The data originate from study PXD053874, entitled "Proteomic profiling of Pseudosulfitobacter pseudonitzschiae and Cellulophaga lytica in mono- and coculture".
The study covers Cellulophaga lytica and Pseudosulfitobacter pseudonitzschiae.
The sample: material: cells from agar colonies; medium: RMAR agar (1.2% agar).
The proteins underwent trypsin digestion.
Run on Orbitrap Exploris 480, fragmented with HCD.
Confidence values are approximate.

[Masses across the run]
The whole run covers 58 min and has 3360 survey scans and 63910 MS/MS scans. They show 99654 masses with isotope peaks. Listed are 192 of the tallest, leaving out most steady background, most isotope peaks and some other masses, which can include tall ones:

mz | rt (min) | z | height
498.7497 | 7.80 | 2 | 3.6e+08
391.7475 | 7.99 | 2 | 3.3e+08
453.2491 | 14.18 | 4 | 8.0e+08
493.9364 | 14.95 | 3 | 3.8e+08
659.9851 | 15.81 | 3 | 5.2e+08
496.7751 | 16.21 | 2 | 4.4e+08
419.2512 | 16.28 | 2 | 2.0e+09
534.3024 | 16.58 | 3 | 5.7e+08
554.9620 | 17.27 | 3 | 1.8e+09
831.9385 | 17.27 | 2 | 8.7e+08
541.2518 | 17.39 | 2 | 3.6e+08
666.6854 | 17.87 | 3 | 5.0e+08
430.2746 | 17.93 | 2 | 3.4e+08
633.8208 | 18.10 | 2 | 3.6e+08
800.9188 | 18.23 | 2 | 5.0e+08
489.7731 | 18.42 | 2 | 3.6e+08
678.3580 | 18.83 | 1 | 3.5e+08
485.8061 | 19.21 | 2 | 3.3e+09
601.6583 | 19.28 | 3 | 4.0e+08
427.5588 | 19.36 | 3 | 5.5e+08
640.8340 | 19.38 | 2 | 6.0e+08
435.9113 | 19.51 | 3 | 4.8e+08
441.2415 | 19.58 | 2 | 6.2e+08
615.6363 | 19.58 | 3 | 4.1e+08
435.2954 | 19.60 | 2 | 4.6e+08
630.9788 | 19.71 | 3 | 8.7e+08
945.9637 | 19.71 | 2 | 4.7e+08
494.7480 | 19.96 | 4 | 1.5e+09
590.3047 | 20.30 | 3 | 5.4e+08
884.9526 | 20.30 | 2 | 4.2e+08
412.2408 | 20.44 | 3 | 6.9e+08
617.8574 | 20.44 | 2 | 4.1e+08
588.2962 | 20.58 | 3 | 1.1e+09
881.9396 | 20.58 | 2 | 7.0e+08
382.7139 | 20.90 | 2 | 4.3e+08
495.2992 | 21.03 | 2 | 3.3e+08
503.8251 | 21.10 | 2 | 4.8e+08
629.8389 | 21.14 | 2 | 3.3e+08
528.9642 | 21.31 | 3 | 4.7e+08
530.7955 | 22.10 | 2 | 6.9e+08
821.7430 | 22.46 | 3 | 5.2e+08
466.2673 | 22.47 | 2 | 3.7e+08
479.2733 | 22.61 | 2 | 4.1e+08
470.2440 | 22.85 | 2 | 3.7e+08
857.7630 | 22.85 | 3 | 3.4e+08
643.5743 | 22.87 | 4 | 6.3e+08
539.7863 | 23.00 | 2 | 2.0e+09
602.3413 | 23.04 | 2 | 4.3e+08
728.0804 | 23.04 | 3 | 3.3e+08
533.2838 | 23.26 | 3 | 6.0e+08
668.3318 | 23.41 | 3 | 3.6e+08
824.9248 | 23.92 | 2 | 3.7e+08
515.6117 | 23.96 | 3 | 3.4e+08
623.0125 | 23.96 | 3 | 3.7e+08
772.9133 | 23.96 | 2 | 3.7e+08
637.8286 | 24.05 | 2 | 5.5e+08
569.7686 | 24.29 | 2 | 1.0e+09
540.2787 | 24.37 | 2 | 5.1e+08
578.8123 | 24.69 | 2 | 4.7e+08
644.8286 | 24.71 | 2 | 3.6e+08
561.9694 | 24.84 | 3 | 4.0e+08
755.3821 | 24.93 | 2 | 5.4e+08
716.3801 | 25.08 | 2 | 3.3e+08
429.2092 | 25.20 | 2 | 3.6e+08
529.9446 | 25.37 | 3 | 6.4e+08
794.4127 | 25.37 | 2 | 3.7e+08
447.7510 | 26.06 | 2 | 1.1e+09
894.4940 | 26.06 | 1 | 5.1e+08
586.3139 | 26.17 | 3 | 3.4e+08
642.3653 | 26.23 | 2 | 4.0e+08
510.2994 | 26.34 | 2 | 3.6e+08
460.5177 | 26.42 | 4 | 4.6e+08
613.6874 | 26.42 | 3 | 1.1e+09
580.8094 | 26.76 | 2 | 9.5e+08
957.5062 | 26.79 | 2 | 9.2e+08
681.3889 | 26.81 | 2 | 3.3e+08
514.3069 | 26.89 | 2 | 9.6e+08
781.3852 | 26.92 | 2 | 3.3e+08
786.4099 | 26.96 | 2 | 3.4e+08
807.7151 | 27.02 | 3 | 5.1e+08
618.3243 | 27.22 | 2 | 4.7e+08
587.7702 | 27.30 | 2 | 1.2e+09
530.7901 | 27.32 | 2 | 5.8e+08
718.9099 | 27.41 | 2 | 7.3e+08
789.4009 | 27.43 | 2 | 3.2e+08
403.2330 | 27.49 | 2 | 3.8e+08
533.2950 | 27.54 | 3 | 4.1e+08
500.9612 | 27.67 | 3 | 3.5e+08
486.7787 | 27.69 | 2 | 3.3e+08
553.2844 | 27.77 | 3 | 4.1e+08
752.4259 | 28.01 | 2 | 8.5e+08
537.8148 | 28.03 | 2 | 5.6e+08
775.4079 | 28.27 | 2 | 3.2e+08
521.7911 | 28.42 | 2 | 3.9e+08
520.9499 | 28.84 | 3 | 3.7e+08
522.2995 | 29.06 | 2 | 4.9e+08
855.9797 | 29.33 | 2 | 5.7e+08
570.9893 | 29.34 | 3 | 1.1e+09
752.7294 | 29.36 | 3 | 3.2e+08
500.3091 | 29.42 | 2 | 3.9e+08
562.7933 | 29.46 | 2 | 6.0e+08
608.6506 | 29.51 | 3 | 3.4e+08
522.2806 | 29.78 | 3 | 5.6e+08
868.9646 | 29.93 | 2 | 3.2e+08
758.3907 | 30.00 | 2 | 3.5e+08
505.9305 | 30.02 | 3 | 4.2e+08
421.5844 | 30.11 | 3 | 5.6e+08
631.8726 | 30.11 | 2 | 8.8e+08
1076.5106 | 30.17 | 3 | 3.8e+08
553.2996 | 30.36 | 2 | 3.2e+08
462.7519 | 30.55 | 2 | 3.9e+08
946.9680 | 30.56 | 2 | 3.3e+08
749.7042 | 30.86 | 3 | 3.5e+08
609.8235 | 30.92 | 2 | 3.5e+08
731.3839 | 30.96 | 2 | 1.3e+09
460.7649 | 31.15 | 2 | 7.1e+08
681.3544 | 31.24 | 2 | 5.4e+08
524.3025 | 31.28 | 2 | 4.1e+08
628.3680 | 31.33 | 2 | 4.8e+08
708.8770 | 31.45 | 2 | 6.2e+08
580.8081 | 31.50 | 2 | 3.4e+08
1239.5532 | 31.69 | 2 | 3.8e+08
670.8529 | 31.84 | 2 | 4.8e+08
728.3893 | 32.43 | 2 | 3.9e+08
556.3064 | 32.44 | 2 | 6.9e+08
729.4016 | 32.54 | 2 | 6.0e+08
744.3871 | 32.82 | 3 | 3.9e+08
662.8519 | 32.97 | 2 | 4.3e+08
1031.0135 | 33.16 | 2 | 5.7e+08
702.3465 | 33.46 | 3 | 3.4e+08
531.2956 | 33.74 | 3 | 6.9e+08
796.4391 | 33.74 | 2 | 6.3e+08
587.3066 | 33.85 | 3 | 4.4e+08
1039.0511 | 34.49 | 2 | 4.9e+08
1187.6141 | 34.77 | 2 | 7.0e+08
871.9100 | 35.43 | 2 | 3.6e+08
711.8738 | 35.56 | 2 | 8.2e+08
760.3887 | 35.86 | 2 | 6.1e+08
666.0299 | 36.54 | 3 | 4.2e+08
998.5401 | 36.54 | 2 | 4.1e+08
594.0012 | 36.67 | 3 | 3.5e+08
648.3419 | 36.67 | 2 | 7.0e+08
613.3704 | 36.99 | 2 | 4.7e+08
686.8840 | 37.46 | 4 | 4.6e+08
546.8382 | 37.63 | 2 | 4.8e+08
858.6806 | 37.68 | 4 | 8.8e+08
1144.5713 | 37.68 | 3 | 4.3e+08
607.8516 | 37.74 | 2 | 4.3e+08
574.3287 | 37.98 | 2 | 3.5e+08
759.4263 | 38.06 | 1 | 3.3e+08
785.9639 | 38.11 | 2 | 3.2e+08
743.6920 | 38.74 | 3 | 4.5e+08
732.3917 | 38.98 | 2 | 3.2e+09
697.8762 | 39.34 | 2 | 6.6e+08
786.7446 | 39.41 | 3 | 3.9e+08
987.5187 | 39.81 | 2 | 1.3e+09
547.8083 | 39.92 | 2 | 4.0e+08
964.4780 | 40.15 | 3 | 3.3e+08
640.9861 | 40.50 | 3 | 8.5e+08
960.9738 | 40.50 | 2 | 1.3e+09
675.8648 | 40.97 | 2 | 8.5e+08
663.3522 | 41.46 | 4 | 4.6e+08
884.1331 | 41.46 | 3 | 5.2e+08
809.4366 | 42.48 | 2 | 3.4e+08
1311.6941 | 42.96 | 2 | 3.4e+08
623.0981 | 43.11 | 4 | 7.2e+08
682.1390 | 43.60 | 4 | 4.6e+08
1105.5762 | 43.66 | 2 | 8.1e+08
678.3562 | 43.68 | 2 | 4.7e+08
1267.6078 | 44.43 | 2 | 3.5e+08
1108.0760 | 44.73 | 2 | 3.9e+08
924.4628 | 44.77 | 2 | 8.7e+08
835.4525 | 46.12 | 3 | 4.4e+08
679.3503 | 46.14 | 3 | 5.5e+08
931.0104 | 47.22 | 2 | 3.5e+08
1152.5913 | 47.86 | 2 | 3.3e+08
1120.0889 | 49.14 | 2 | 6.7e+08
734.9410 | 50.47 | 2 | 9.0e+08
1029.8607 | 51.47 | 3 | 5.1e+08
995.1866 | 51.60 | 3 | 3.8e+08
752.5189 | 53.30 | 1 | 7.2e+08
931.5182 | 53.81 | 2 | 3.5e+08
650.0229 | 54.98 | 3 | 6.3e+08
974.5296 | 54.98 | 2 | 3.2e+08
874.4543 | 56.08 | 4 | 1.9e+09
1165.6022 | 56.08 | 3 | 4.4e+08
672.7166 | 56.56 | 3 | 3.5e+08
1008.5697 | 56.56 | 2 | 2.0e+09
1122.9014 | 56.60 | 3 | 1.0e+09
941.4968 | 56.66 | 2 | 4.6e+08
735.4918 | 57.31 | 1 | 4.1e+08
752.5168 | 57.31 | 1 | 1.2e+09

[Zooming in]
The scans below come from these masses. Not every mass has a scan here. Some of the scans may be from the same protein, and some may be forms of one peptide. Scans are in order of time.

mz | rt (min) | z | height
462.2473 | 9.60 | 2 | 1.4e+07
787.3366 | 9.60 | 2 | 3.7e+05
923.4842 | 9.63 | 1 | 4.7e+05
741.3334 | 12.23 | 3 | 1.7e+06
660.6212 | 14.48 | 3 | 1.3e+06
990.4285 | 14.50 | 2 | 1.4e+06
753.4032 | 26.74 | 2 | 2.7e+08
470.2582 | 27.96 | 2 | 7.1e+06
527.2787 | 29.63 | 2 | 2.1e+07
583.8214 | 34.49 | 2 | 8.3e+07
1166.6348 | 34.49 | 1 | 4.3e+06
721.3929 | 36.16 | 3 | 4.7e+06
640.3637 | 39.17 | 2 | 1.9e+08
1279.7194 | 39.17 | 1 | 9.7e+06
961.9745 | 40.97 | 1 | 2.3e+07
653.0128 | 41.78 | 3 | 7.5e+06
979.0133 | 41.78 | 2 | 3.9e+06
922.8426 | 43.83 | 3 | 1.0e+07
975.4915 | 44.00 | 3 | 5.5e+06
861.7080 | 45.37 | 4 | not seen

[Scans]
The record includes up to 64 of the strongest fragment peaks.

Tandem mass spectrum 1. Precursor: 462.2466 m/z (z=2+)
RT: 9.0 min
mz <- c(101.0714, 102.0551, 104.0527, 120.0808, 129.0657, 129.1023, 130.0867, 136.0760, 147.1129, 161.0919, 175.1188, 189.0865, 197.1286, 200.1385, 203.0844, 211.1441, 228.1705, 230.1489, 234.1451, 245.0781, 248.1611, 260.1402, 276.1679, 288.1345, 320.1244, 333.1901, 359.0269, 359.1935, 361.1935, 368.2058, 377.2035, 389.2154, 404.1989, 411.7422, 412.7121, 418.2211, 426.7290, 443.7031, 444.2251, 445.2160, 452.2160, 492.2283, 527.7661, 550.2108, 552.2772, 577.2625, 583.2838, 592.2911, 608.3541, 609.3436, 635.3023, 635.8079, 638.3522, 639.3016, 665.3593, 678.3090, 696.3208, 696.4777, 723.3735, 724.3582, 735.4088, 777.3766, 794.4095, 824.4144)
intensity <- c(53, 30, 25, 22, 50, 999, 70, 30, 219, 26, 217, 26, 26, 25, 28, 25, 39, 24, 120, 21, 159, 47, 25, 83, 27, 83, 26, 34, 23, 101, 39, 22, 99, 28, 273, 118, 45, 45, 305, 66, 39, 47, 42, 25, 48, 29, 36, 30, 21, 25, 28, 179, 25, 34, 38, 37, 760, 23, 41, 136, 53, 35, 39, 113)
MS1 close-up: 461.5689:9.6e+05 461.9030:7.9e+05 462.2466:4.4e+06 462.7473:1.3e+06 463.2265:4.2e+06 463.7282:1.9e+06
ID: VKGFDETK (very high, 99%)
From: DUF4177 domain-containing protein (Celly_1987, F0RDP8)
Fragment assignments: 147.11: y1+, 248.16: y2+, 377.20: y3+, 492.23: y4+, 639.30: y5+, 696.32: y6+, 824.41: y7+, 412.71: y7++, 228.17: b2+, 777.38: b7+, 129.10: y1-H2O+, 130.09: y1-NH3+, 230.15: y2-H2O+, 359.19: y3-H2O+, 678.31: y6-H2O+, 404.20: y7-NH3++, 211.14: b2-NH3+, 320.12: int. GFD, 333.19: int. KGF, 102.06: immonium E, 120.08: immonium F

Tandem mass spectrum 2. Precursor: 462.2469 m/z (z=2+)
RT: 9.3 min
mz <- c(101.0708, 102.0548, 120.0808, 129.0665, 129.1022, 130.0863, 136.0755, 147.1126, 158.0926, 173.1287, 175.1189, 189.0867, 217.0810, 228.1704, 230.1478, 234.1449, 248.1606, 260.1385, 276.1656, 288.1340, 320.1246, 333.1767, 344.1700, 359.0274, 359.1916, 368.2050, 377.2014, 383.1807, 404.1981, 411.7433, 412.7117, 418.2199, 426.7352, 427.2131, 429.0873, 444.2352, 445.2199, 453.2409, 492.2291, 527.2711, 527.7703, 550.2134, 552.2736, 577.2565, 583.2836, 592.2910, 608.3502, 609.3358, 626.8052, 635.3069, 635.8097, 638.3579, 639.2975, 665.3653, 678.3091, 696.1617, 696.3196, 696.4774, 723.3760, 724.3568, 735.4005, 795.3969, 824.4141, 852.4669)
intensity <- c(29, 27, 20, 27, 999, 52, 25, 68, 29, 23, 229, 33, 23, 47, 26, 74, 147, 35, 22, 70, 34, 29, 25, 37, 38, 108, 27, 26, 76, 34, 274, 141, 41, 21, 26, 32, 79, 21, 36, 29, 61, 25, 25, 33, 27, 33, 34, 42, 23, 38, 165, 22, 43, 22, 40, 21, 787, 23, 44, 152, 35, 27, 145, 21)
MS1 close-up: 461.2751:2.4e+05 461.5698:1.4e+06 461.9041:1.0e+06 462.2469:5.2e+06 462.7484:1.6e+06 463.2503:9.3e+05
The same precursor as scan 1 and at about the same time. Recurring here: that scan's y1+, y2+, y3+, y4+, y5+, y6+, y7+ and y7++.
ID: VKGFDETK (very high, 99%)
From: DUF4177 domain-containing protein (Celly_1987, F0RDP8)
Fragment assignments: 147.11: y1+, 248.16: y2+, 377.20: y3+, 492.23: y4+, 639.30: y5+, 696.32: y6+, 824.41: y7+, 412.71: y7++, 228.17: b2+, 129.10: y1-H2O+, 130.09: y1-NH3+, 230.15: y2-H2O+, 359.19: y3-H2O+, 678.31: y6-H2O+, 404.20: y7-NH3++, 453.24: precursor-H2O++, 320.12: int. GFD, 102.05: immonium E, 120.08: immonium F

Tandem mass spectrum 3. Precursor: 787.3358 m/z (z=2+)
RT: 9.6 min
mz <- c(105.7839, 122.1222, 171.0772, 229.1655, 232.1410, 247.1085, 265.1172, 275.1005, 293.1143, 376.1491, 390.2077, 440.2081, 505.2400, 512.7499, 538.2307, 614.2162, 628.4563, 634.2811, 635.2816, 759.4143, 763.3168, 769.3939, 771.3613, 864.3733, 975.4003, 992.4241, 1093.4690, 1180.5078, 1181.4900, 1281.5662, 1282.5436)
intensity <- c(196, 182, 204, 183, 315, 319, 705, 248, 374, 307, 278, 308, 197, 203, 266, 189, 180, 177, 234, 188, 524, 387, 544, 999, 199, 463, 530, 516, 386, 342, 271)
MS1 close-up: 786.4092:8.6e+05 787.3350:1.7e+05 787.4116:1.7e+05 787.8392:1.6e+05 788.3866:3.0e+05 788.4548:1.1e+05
ID: EYTSTQTEEDNTR (very high, 99%)
From: DUF4177 domain-containing protein (Celly_1987, F0RDP8)
Fragment assignments: 390.21: y3+, 505.24: y4+, 634.28: y5+, 763.32: y6+, 864.37: y7+, 992.42: y8+, 1093.47: y9+, 1180.51: y10+, 1281.57: y11+, 293.11: b2+, 975.40: y8-NH3+, 538.23: y9-H2O++, 275.10: b2-H2O+, 376.15: b3-H2O+, 265.12: a2+

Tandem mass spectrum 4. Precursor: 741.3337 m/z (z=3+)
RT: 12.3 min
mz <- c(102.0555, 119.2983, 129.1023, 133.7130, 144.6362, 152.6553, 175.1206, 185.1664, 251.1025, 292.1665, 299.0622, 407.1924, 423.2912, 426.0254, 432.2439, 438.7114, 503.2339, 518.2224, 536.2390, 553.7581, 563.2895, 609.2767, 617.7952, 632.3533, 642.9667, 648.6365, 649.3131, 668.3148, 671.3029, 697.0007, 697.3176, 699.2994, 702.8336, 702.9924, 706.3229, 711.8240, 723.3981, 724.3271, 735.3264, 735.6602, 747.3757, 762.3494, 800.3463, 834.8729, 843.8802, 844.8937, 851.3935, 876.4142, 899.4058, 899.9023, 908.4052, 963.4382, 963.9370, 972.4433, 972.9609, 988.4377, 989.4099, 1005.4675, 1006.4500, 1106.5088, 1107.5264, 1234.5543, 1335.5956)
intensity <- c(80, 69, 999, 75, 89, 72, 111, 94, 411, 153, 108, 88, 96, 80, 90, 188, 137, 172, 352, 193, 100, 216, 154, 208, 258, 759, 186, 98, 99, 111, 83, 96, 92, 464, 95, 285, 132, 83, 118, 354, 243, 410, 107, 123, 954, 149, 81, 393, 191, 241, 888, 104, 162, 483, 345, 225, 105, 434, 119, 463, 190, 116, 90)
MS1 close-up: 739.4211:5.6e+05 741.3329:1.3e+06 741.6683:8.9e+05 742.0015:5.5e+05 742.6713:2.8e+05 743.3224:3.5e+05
ID: DYKEYTSTQTEEDNTRNK (very high, 99%)
From: DUF4177 domain-containing protein (Celly_1987, F0RDP8)
Fragment assignments: 632.35: y5+, 747.38: y6+, 876.41: y7+, 438.71: y7++, 1005.47: y8+, 503.23: y8++, 1106.51: y9+, 553.76: y9++, 1234.55: y10+, 617.80: y10++, 1335.60: y11+, 668.31: y11++, 711.82: y12++, 762.35: y13++, 843.88: y14++, 908.41: y15++, 972.44: y16++, 648.64: y16+++, 702.99: y17+++, 407.19: b3+, 536.24: b4+, 699.30: b5+, 800.35: b6+, 988.44: b8+, 609.28: b10++, 129.10: y1-H2O+, 702.83: y12-H2O++, 834.87: y14-H2O++, 899.41: y15-H2O++, 899.90: y15-NH3++, 963.44: y16-H2O++, 963.94: y16-NH3++, 518.22: b4-H2O+, 251.10: a2+, 671.30: a5+, 735.33: precursor-H2O+++, 735.66: precursor-NH3+++, 292.17: int. YK, 102.06: immonium E

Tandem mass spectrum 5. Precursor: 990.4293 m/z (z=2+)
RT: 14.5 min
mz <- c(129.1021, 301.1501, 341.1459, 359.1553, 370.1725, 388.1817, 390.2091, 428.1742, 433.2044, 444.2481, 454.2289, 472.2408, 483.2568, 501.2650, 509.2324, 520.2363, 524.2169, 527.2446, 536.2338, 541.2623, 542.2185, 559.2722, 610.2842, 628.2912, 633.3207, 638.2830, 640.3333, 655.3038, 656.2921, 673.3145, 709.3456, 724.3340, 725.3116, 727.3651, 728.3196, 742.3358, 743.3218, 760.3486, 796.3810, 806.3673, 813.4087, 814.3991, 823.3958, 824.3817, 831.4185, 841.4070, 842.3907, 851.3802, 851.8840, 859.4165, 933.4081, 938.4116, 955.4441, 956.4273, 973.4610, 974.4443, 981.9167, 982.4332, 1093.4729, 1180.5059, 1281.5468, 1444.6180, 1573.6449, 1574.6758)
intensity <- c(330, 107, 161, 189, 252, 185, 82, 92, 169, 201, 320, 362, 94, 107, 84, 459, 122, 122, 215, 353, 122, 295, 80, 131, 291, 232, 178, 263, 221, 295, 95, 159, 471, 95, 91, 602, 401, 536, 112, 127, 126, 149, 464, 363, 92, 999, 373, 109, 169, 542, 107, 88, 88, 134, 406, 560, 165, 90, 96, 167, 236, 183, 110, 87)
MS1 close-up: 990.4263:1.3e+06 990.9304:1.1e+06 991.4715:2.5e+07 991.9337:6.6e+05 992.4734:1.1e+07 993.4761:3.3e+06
Compared with scan 4, the neutral mass is about 242.14 Da lighter. Shared peaks include scan 4's b4+. Moved by the same mass, divided by the ion's charge: that scan's y5+ to 390.21 (y3+ here), y11+ to 1093.47 (y9+ here), y16++ to 851.38 (y14++ here).
ID: DYKEYTSTQTEEDNTR (high, 90%)
From: DUF4177 domain-containing protein (Celly_1987, F0RDP8)
Fragment assignments: 390.21: y3+, 1093.47: y9+, 1180.51: y10+, 1281.55: y11+, 1444.62: y12+, 1573.64: y13+, 851.38: y14++, 536.23: b4+, 981.92: precursor-NH3++, 851.88: y14++ M+1

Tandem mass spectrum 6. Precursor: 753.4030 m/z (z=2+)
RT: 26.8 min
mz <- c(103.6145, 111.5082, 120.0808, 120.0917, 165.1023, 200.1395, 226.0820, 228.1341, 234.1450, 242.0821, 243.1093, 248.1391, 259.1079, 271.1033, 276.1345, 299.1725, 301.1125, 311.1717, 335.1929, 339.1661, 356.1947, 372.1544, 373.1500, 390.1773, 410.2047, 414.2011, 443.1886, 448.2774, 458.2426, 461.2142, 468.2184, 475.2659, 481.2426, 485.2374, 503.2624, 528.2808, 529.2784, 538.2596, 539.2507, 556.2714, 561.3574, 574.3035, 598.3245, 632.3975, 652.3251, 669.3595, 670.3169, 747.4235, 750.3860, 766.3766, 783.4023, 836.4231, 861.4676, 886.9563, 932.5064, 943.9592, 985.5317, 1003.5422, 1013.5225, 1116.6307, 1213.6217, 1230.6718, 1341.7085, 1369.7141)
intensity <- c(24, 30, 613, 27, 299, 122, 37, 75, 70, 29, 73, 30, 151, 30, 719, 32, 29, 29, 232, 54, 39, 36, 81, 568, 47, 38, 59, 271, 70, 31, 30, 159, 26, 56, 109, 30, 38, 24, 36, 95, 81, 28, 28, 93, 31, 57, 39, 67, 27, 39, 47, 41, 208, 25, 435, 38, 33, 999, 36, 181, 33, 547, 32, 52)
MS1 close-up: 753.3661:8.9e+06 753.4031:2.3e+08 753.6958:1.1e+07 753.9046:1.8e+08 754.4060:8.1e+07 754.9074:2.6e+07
ID: FQNIAANDAIITSK (very high, 99%)
From: DUF4177 domain-containing protein (Celly_1987, F0RDP8)
Fragment assignments: 234.15: y2+, 335.19: y3+, 448.28: y4+, 561.36: y5+, 632.40: y6+, 747.42: y7+, 861.47: y8+, 932.51: y9+, 1003.54: y10+, 1116.63: y11+, 1230.67: y12+, 276.13: b2+, 390.18: b3+, 503.26: b4+, 574.30: b5+, 458.24: y9-NH3++, 985.53: y10-H2O+, 1341.71: y13-NH3+, 259.11: b2-NH3+, 373.15: b3-NH3+, 248.14: a2+, 475.27: a4+, 200.14: int. NI-CO, 228.13: int. NI, 243.11: int. QN, 299.17: int. NIA, 301.11: int. AND, 356.19: int. QNI, 372.15: int. AAND, 414.20: int. NDAI, 120.08: immonium F

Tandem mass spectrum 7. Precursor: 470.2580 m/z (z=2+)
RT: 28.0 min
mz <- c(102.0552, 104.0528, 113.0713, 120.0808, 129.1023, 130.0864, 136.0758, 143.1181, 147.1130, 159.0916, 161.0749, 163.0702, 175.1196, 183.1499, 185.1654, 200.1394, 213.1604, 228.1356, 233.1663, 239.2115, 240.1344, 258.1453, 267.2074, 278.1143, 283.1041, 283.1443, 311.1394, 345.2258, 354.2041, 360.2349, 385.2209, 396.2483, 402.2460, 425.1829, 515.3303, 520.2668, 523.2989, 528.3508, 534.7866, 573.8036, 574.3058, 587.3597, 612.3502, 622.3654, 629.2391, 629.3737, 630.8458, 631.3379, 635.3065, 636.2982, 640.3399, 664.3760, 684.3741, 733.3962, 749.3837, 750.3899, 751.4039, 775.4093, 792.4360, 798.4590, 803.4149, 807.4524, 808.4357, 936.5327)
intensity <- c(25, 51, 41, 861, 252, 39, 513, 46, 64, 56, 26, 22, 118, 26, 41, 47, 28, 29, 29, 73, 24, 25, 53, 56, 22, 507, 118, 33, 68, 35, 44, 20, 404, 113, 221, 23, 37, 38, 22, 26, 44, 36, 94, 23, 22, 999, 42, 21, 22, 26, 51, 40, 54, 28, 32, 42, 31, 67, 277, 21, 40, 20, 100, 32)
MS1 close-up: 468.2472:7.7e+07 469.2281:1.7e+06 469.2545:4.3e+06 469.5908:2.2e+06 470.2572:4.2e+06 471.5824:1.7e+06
ID: FYNIGGIR (very high, 99%)
From: DUF4177 domain-containing protein (Celly_1987, F0RDP8)
Fragment assignments: 175.12: y1+, 345.23: y3+, 402.25: y4+, 515.33: y5+, 629.37: y6+, 792.44: y7+, 311.14: b2+, 425.18: b3+, 385.22: y4-NH3+, 612.35: y6-NH3+, 775.41: y7-NH3+, 283.14: a2+, 200.14: int. NI-CO, 228.14: int. NI, 278.11: int. YN, 120.08: immonium F, 136.08: immonium Y

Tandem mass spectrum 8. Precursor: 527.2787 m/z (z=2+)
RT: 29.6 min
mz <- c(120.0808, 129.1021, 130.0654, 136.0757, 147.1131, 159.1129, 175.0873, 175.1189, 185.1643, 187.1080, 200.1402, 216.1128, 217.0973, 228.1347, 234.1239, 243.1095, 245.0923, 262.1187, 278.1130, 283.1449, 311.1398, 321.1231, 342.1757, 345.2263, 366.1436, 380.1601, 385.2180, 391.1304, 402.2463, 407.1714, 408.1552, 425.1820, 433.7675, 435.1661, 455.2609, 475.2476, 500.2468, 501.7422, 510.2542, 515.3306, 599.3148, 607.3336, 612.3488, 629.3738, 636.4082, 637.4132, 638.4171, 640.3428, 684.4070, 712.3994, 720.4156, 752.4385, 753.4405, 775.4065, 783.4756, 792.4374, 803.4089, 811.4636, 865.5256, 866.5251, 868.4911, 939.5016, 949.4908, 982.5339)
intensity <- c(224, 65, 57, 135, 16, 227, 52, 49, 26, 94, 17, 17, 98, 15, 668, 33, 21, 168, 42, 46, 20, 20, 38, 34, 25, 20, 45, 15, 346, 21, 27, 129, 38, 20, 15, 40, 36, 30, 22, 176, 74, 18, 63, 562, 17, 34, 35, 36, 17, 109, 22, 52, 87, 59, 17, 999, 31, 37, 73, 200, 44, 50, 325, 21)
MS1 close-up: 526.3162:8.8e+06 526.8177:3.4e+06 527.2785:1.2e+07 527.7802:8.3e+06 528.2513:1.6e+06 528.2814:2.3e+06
Against scan 7, this peptide measures about 114.04 Da heavier. Recurring here: that scan's y1+, y3+, y4+, y5+, y6+ and y7+. Moved by the same mass: scan 7's b2+ to 425.18 (b3+ here).
ID: NFYNIGGIR (very high, 99%)
From: DUF4177 domain-containing protein (Celly_1987, F0RDP8)
Fragment assignments: 175.12: y1+, 345.23: y3+, 402.25: y4+, 515.33: y5+, 629.37: y6+, 792.44: y7+, 939.50: y8+, 262.12: b2+, 425.18: b3+, 385.22: y4-NH3+, 612.35: y6-NH3+, 775.41: y7-NH3+, 245.09: b2-NH3+, 407.17: b3-H2O+, 408.16: b3-NH3+, 234.12: a2+, 200.14: int. NI-CO, 228.13: int. NI, 278.11: int. YN, 283.14: int. FY-CO, 311.14: int. FY, 342.18: int. NIGG, 120.08: immonium F, 136.08: immonium Y

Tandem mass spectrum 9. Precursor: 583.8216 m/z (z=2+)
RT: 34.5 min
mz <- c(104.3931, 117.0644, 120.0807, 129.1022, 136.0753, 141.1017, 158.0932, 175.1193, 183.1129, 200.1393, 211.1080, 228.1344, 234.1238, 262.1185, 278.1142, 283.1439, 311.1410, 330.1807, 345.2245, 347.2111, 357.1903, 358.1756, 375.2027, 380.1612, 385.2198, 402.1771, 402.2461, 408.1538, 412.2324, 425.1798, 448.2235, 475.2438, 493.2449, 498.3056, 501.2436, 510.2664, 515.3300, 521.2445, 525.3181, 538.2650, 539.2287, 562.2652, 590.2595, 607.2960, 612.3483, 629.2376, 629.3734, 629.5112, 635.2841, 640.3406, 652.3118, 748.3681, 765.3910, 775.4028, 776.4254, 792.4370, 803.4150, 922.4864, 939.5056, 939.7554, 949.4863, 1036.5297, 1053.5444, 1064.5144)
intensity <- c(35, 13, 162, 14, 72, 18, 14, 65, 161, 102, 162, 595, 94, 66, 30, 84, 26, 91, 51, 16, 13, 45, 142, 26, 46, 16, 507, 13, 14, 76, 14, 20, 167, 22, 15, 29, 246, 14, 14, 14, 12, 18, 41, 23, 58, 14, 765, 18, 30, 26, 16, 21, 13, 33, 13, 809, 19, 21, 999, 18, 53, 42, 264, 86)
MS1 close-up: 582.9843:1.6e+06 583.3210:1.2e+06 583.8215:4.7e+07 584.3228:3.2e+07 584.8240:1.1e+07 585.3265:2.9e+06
Relative to scan 8, this peptide measures about 113.09 Da heavier. The peaks in common include that scan's y1+, y3+, y4+, y5+, y6+, y7+ and y8+. Moved by the same mass: that scan's b2+ to 375.20 (b3+ here), b3+ to 538.27 (b4+ here).
ID: LNFYNIGGIR (very high, 99%)
From: DUF4177 domain-containing protein (Celly_1987, F0RDP8)
Fragment assignments: 175.12: y1+, 345.22: y3+, 402.25: y4+, 515.33: y5+, 629.37: y6+, 792.44: y7+, 939.51: y8+, 1053.54: y9+, 228.13: b2+, 375.20: b3+, 538.27: b4+, 652.31: b5+, 765.39: b6+, 158.09: y1-NH3+, 385.22: y4-NH3+, 498.31: y5-NH3+, 612.35: y6-NH3+, 775.40: y7-NH3+, 922.49: y8-NH3+, 1036.53: y9-NH3+, 211.11: b2-NH3+, 357.19: b3-H2O+, 358.18: b3-NH3+, 521.24: b4-NH3+, 635.28: b5-NH3+, 748.37: b6-NH3+, 200.14: a2+, 347.21: a3+, 234.12: int. NF-CO, 262.12: int. NF, 278.11: int. YN, 283.14: int. FY-CO, 311.14: int. FY, 425.18: int. NFY, 539.23: int. NFYN, 120.08: immonium F, 136.08: immonium Y

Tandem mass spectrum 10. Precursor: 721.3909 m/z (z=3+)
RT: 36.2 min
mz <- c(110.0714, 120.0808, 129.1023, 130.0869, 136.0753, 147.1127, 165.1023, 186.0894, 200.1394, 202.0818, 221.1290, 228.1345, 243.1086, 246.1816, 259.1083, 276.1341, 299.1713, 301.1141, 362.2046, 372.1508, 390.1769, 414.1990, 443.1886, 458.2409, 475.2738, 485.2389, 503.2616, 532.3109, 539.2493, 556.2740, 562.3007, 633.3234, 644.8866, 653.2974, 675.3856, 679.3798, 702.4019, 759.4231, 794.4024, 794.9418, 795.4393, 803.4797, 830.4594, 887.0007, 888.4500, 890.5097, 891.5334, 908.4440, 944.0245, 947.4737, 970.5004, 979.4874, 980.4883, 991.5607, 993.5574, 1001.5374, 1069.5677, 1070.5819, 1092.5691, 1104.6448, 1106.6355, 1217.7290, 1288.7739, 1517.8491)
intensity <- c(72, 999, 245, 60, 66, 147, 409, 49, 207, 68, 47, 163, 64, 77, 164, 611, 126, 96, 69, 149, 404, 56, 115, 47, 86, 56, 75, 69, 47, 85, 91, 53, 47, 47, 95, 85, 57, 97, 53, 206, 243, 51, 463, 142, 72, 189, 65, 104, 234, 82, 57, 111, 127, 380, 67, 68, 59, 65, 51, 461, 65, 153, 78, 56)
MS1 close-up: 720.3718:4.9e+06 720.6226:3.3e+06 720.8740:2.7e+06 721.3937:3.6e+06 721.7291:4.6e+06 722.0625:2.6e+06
Relative to scan 6, this peptide measures about 656.36 Da heavier. Shared peaks include scan 6's b2+, b3+ and b4+. Moved by the same mass: scan 6's y2+ to 890.51 (y8+ here), y3+ to 991.56 (y9+ here), y4+ to 1104.64 (y10+ here), y5+ to 1217.73 (y11+ here), y6+ to 1288.77 (y12+ here).
ID: FQNIAANDAIITSKINAMVK (high, 90%)
From: DUF4177 domain-containing protein (Celly_1987, F0RDP8)
Fragment assignments: 147.11: y1+, 246.18: y2+, 562.30: y5+, 675.39: y6+, 803.48: y7+, 890.51: y8+, 991.56: y9+, 1104.64: y10+, 1217.73: y11+, 1288.77: y12+, 644.89: y12++, 702.40: y13++, 1517.85: y14+, 759.42: y14++, 794.94: y15++, 830.46: y16++, 887.00: y17++, 944.02: y18++, 276.13: b2+, 390.18: b3+, 503.26: b4+, 129.10: y1-H2O+, 130.09: y1-NH3+, 259.11: b2-NH3+, 186.09: int. AN, 200.14: int. NI-CO, 228.13: int. NI, 243.11: int. QN, 299.17: int. NIA, 301.11: int. AND, 372.15: int. AAND, 414.20: int. NDAI, 120.08: immonium F, 795.44: y15++ M+1

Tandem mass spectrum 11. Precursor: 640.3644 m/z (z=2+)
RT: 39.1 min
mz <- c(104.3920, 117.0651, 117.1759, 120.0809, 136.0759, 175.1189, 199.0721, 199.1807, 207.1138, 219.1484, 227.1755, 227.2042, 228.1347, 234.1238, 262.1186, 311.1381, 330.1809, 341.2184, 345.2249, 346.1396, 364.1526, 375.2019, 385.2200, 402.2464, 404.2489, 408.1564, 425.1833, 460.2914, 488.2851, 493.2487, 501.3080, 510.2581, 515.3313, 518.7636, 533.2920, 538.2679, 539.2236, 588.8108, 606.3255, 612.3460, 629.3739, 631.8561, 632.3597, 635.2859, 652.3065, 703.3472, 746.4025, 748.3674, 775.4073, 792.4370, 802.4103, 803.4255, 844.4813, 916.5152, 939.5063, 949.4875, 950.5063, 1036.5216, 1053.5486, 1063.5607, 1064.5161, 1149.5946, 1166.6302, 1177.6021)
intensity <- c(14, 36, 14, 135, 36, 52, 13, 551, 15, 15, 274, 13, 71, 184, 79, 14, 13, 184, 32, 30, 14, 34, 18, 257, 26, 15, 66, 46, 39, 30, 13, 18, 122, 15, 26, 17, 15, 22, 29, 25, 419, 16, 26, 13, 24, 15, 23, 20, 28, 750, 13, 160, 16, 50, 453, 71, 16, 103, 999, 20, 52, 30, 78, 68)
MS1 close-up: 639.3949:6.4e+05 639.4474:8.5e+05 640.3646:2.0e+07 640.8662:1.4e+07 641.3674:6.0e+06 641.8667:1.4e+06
Against scan 9, this peptide measures about 113.09 Da heavier. Shared peaks include scan 9's y1+, y3+, y4+, y5+, y6+, y7+, y8+ and y9+. Shifted by that mass: that scan's b2+ to 341.22 (b3+ here), b3+ to 488.29 (b4+ here).
ID: LLNFYNIGGIR (very high, 99%)
From: DUF4177 domain-containing protein (Celly_1987, F0RDP8)
Fragment assignments: 175.12: y1+, 345.22: y3+, 402.25: y4+, 515.33: y5+, 629.37: y6+, 792.44: y7+, 939.51: y8+, 1053.55: y9+, 1166.63: y10+, 227.18: b2+, 341.22: b3+, 488.29: b4+, 385.22: y4-NH3+, 612.35: y6-NH3+, 775.41: y7-NH3+, 1036.52: y9-NH3+, 518.76: y9-NH3++, 748.37: b6-NH3+, 199.18: a2+, 460.29: a4+, 228.13: int. LN, 234.12: int. NF-CO, 262.12: int. NF, 311.14: int. FY, 375.20: int. LNF, 425.18: int. NFY, 538.27: int. LNFY, 539.22: int. NFYN, 120.08: immonium F, 136.08: immonium Y

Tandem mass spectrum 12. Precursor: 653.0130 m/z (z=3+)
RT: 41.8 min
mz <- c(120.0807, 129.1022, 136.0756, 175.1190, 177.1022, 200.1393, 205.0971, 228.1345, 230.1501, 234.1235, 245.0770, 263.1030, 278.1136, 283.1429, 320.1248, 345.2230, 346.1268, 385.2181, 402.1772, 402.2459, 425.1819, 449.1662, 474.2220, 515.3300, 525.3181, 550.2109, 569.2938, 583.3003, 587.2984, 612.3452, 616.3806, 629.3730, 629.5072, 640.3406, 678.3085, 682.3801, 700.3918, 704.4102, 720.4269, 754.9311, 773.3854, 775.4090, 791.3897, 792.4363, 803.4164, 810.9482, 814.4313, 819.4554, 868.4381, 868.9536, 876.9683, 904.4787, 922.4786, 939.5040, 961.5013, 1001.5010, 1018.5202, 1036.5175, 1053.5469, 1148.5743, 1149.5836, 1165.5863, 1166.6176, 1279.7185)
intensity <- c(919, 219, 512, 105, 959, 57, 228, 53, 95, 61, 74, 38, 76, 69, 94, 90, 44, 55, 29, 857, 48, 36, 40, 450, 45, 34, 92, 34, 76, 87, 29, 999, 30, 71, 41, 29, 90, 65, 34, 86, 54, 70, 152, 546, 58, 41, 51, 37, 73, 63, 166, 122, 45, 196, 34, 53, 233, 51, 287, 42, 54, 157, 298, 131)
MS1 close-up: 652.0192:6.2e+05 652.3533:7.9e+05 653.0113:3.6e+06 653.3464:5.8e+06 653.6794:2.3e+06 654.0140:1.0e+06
Compared with scan 11, the neutral mass is about 677.30 Da heavier. Shared peaks include scan 11's y1+, y3+, y4+, y5+, y6+, y7+, y8+ and y9+. Moved by the same mass: scan 11's b2+ to 904.48 (b8+ here), b3+ to 1018.52 (b9+ here), b4+ to 1165.59 (b10+ here).
ID: GFDETKLLNFYNIGGIR (very high, 99%)
From: DUF4177 domain-containing protein (Celly_1987, F0RDP8)
Fragment assignments: 175.12: y1+, 345.22: y3+, 402.25: y4+, 515.33: y5+, 629.37: y6+, 792.44: y7+, 939.50: y8+, 1053.55: y9+, 1279.72: y11+, 704.41: y12++, 754.93: y13++, 819.46: y14++, 876.97: y15++, 205.10: b2+, 320.12: b3+, 449.17: b4+, 550.21: b5+, 678.31: b6+, 791.39: b7+, 904.48: b8+, 1018.52: b9+, 1165.59: b10+, 583.30: b10++, 385.22: y4-NH3+, 612.35: y6-NH3+, 775.41: y7-NH3+, 922.48: y8-NH3+, 1036.52: y9-NH3+, 810.95: y14-NH3++, 773.39: b7-H2O+, 1001.50: b9-NH3+, 177.10: a2+, 200.14: int. LN-CO, 228.13: int. LN, 230.15: int. TK, 245.08: int. DE, 263.10: int. FD, 278.11: int. YN, 346.13: int. DET, 425.18: int. NFY, 474.22: int. DETK, 120.08: immonium F, 136.08: immonium Y

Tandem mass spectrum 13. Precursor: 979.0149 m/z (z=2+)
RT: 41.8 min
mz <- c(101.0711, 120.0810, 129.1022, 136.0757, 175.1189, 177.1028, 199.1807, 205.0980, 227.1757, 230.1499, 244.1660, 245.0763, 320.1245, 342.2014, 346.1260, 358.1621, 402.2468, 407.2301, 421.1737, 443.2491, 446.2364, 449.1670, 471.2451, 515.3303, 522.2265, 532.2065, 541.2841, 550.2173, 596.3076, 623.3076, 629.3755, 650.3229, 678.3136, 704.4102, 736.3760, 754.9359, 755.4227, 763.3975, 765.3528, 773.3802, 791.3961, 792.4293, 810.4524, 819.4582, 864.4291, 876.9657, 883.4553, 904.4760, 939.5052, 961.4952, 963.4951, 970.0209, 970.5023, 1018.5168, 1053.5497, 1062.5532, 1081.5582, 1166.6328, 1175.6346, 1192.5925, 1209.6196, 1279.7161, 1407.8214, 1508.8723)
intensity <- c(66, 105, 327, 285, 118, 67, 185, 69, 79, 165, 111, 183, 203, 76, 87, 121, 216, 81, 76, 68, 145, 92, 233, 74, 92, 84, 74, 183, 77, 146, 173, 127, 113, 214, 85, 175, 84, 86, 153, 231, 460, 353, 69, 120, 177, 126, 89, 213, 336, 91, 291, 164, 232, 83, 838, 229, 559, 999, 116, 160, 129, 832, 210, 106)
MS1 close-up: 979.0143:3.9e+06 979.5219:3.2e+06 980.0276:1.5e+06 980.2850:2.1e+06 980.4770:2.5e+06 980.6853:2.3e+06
Same neutral mass as scan 12, at another charge and at about the same time. Shared peaks include that scan's y7+, y8+, y9+, y11+, y12++, y13++, y14++ and y15++.
ID: GFDETKLLNFYNIGGIR (very high, 99%)
From: DUF4177 domain-containing protein (Celly_1987, F0RDP8)
Fragment assignments: 175.12: y1+, 402.25: y4+, 515.33: y5+, 629.38: y6+, 792.43: y7+, 939.51: y8+, 1053.55: y9+, 1166.63: y10+, 1279.72: y11+, 1407.82: y12+, 704.41: y12++, 1508.87: y13+, 754.94: y13++, 819.46: y14++, 876.97: y15++, 205.10: b2+, 320.12: b3+, 449.17: b4+, 550.22: b5+, 678.31: b6+, 791.40: b7+, 904.48: b8+, 1018.52: b9+, 810.45: y14-H2O++, 532.21: b5-H2O+, 773.38: b7-H2O+, 883.46: b16-NH3++, 177.10: a2+, 421.17: a4+, 763.40: a7+, 970.02: precursor-H2O++, 970.50: precursor-NH3++, 199.18: int. LL-CO, 227.18: int. LL, 230.15: int. TK, 245.08: int. DE, 346.13: int. DET, 120.08: immonium F, 136.08: immonium Y

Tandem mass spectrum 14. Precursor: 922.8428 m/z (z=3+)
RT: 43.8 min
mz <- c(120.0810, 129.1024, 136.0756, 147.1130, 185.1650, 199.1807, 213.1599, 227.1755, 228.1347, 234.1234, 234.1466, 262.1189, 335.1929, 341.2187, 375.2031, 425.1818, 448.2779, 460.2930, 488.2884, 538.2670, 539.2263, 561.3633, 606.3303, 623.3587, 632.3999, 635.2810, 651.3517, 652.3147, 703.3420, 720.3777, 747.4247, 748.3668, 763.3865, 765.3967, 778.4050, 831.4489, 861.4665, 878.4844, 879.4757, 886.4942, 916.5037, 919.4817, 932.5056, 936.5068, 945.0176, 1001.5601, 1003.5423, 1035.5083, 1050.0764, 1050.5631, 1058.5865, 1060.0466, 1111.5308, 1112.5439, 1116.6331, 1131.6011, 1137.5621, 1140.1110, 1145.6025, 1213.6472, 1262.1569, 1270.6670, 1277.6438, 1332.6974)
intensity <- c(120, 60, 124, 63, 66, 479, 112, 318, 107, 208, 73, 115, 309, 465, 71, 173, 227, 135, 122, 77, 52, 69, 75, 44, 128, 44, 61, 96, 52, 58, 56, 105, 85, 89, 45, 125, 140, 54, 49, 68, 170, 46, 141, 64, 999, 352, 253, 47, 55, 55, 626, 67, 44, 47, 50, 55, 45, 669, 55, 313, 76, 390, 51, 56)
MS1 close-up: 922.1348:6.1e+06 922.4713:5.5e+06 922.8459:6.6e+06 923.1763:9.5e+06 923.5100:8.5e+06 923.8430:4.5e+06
Compared with scan 6, the neutral mass is about 1260.72 Da heavier. Shared peaks include scan 6's y4+, y5+, y6+, y7+, y8+, y9+, y10+ and y11+.
ID: LLNFYNIGGIRFQNIAANDAIITSK (very high, 99%)
From: DUF4177 domain-containing protein (Celly_1987, F0RDP8)
Fragment assignments: 147.11: y1+, 234.15: y2+, 335.19: y3+, 448.28: y4+, 561.36: y5+, 632.40: y6+, 747.42: y7+, 861.47: y8+, 932.51: y9+, 1003.54: y10+, 1116.63: y11+, 831.45: y15++, 916.50: y17++, 945.02: y18++, 1001.56: y19++, 1058.59: y20++, 1140.11: y21++, 1213.65: y22++, 1270.67: y23++, 227.18: b2+, 341.22: b3+, 488.29: b4+, 651.35: b5+, 765.40: b6+, 878.48: b7+, 129.10: y1-H2O+, 879.48: y16-NH3++, 936.51: y18-NH3++, 1050.08: y20-NH3++, 1131.60: y21-NH3++, 1262.16: y23-NH3++, 748.37: b6-NH3+, 199.18: a2+, 460.29: a4+, 623.36: a5+, 228.13: int. LN, 234.12: int. NF-CO, 262.12: int. NF, 375.20: int. LNF, 425.18: int. NFY, 538.27: int. LNFY, 539.23: int. NFYN, 120.08: immonium F, 136.08: immonium Y

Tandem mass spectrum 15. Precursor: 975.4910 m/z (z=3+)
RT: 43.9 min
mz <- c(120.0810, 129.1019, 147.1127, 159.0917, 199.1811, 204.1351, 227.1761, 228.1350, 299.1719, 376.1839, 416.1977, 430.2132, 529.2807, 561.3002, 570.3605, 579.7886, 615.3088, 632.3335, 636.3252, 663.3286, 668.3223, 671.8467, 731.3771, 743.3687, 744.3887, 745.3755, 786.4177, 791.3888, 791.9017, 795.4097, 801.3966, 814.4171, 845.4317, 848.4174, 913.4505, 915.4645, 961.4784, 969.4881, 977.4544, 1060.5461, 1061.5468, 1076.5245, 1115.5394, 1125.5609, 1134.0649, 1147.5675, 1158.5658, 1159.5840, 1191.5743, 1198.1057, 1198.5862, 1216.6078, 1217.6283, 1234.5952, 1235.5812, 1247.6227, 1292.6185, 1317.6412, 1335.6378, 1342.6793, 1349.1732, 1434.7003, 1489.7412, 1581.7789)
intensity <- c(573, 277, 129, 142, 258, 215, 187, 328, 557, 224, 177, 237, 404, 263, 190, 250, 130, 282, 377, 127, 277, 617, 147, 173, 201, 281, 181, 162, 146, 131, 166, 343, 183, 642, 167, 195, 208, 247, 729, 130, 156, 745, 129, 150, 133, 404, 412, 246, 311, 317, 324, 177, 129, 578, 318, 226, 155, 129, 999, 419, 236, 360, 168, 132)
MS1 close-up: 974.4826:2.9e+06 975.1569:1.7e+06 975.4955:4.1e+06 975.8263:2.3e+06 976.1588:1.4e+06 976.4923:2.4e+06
ID: INAMVKEGWELAFVTSAVESEAGKGDGK selected as M+1 (very high, 99%)
From: DUF4177 domain-containing protein (Celly_1987, F0RDP8)
Fragment assignments: 147.11: y1+, 204.14: y2+, 376.18: y4+, 561.30: y6+, 632.33: y7+, 848.42: y9+, 977.45: y10+, 1076.52: y11+, 1147.57: y12+, 1234.60: y13+, 1335.64: y14+, 668.32: y14++, 1434.70: y15+, 1581.78: y16+, 791.39: y16++, 1134.06: y22++, 1198.11: y23++, 1247.62: y24++, 228.14: b2+, 299.17: b3+, 430.21: b4+, 529.28: b5+, 786.42: b7+, 1158.57: b10+, 579.79: b10++, 636.33: b11++, 1342.68: b12+, 671.85: b12++, 1489.74: b13+, 745.38: b13++, 845.43: b15++, 129.10: y1-H2O+, 615.31: y7-NH3+, 743.37: y8-H2O+, 416.20: y9-NH3++, 1317.64: y14-H2O+, 663.33: b12-NH3++, 915.46: b17-H2O++, 969.49: precursor-NH3+++, 120.08: immonium F, 159.09: immonium W

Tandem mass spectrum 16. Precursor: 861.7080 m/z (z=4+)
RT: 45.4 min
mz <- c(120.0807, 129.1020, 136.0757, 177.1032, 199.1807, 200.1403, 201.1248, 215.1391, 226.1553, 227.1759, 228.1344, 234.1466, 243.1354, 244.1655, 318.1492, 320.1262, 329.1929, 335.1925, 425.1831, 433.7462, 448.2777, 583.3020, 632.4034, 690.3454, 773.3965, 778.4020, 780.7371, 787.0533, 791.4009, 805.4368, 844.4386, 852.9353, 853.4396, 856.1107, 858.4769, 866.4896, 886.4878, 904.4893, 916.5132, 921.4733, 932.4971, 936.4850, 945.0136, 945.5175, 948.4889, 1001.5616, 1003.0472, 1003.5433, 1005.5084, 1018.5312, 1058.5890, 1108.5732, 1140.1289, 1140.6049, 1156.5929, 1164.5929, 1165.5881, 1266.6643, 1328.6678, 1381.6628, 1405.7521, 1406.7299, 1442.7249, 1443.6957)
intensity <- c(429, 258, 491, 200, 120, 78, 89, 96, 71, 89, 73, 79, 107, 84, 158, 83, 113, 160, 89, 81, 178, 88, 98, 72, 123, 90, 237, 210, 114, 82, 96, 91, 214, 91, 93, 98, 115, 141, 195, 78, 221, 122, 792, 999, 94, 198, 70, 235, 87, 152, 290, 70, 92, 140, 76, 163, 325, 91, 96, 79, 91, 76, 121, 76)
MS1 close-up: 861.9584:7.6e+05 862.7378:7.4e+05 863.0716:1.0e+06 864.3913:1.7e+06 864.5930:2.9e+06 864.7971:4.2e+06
Compared with scan 14, this peptide measures about 677.30 Da heavier. Recurring here: scan 14's y6+, y9+, y10+, y17++, y18++, y19++, y20++ and y21++. Shifted by that mass: scan 14's b2+ to 904.49 (b8+ here), b3+ to 1018.53 (b9+ here), b4+ to 1165.59 (b10+ here), b5+ to 1328.67 (b11+ here).
ID: GFDETKLLNFYNIGGIRFQNIAANDAIITSK (very high, 99%)
From: DUF4177 domain-containing protein (Celly_1987, F0RDP8)
Fragment assignments: 234.15: y2+, 335.19: y3+, 448.28: y4+, 632.40: y6+, 932.50: y9+, 1003.54: y10+, 916.51: y17++, 945.01: y18++, 1001.56: y19++, 1058.59: y20++, 1140.13: y21++, 320.13: b3+, 791.40: b7+, 904.49: b8+, 1018.53: b9+, 1165.59: b10+, 583.30: b10++, 1328.67: b11+, 1442.72: b12+, 778.40: b13++, 1164.59: b20++, 1406.73: b25++, 129.10: y1-H2O+, 844.44: y8-NH3+, 936.49: y18-NH3++, 773.40: b7-H2O+, 886.49: b8-H2O+, 177.10: a2+, 199.18: int. LL-CO, 200.14: int. LN-CO, 215.14: int. IT, 227.18: int. LL, 228.13: int. LN, 425.18: int. NFY, 120.08: immonium F, 136.08: immonium Y, 945.52: y18++ M+1

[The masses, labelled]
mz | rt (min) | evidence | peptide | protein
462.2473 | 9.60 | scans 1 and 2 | VKGFDETK | DUF4177 domain-containing protein (F0RDP8)
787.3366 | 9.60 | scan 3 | EYTSTQTEEDNTR | DUF4177 domain-containing protein (F0RDP8)
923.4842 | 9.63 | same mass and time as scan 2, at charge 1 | VKGFDETK | DUF4177 domain-containing protein (F0RDP8)
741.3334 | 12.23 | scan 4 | DYKEYTSTQTEEDNTRNK | DUF4177 domain-containing protein (F0RDP8)
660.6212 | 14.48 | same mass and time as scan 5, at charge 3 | DYKEYTSTQTEEDNTR | DUF4177 domain-containing protein (F0RDP8)
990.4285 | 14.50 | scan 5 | DYKEYTSTQTEEDNTR | DUF4177 domain-containing protein (F0RDP8)
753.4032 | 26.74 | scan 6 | FQNIAANDAIITSK | DUF4177 domain-containing protein (F0RDP8)
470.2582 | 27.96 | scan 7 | FYNIGGIR | DUF4177 domain-containing protein (F0RDP8)
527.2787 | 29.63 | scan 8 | NFYNIGGIR | DUF4177 domain-containing protein (F0RDP8)
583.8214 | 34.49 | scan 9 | LNFYNIGGIR | DUF4177 domain-containing protein (F0RDP8)
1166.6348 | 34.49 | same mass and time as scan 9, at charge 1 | LNFYNIGGIR | DUF4177 domain-containing protein (F0RDP8)
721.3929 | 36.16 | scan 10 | FQNIAANDAIITSKINAMVK | DUF4177 domain-containing protein (F0RDP8)
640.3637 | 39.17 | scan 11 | LLNFYNIGGIR | DUF4177 domain-containing protein (F0RDP8)
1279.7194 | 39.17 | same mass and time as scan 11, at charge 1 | LLNFYNIGGIR | DUF4177 domain-containing protein (F0RDP8)
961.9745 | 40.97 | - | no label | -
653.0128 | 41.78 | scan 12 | GFDETKLLNFYNIGGIR | DUF4177 domain-containing protein (F0RDP8)
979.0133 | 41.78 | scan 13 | GFDETKLLNFYNIGGIR | DUF4177 domain-containing protein (F0RDP8)
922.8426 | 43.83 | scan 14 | LLNFYNIGGIRFQNIAANDAIITSK | DUF4177 domain-containing protein (F0RDP8)
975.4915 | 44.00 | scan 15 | INAMVKEGWELAFVTSAVESEAGKGDGK selected as M+1 | DUF4177 domain-containing protein (F0RDP8)
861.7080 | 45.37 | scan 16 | GFDETKLLNFYNIGGIRFQNIAANDAIITSK | DUF4177 domain-containing protein (F0RDP8)

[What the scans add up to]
- Scans 1, 2, 3, 4, 5, 6, 7, 8, 9, 10, 11, 12, 13, 14, 15 and 16: 14 peptides of DUF4177 domain-containing protein (Celly_1987, F0RDP8). These scans cover residues 50-67 and 75-135 of its 147 residues.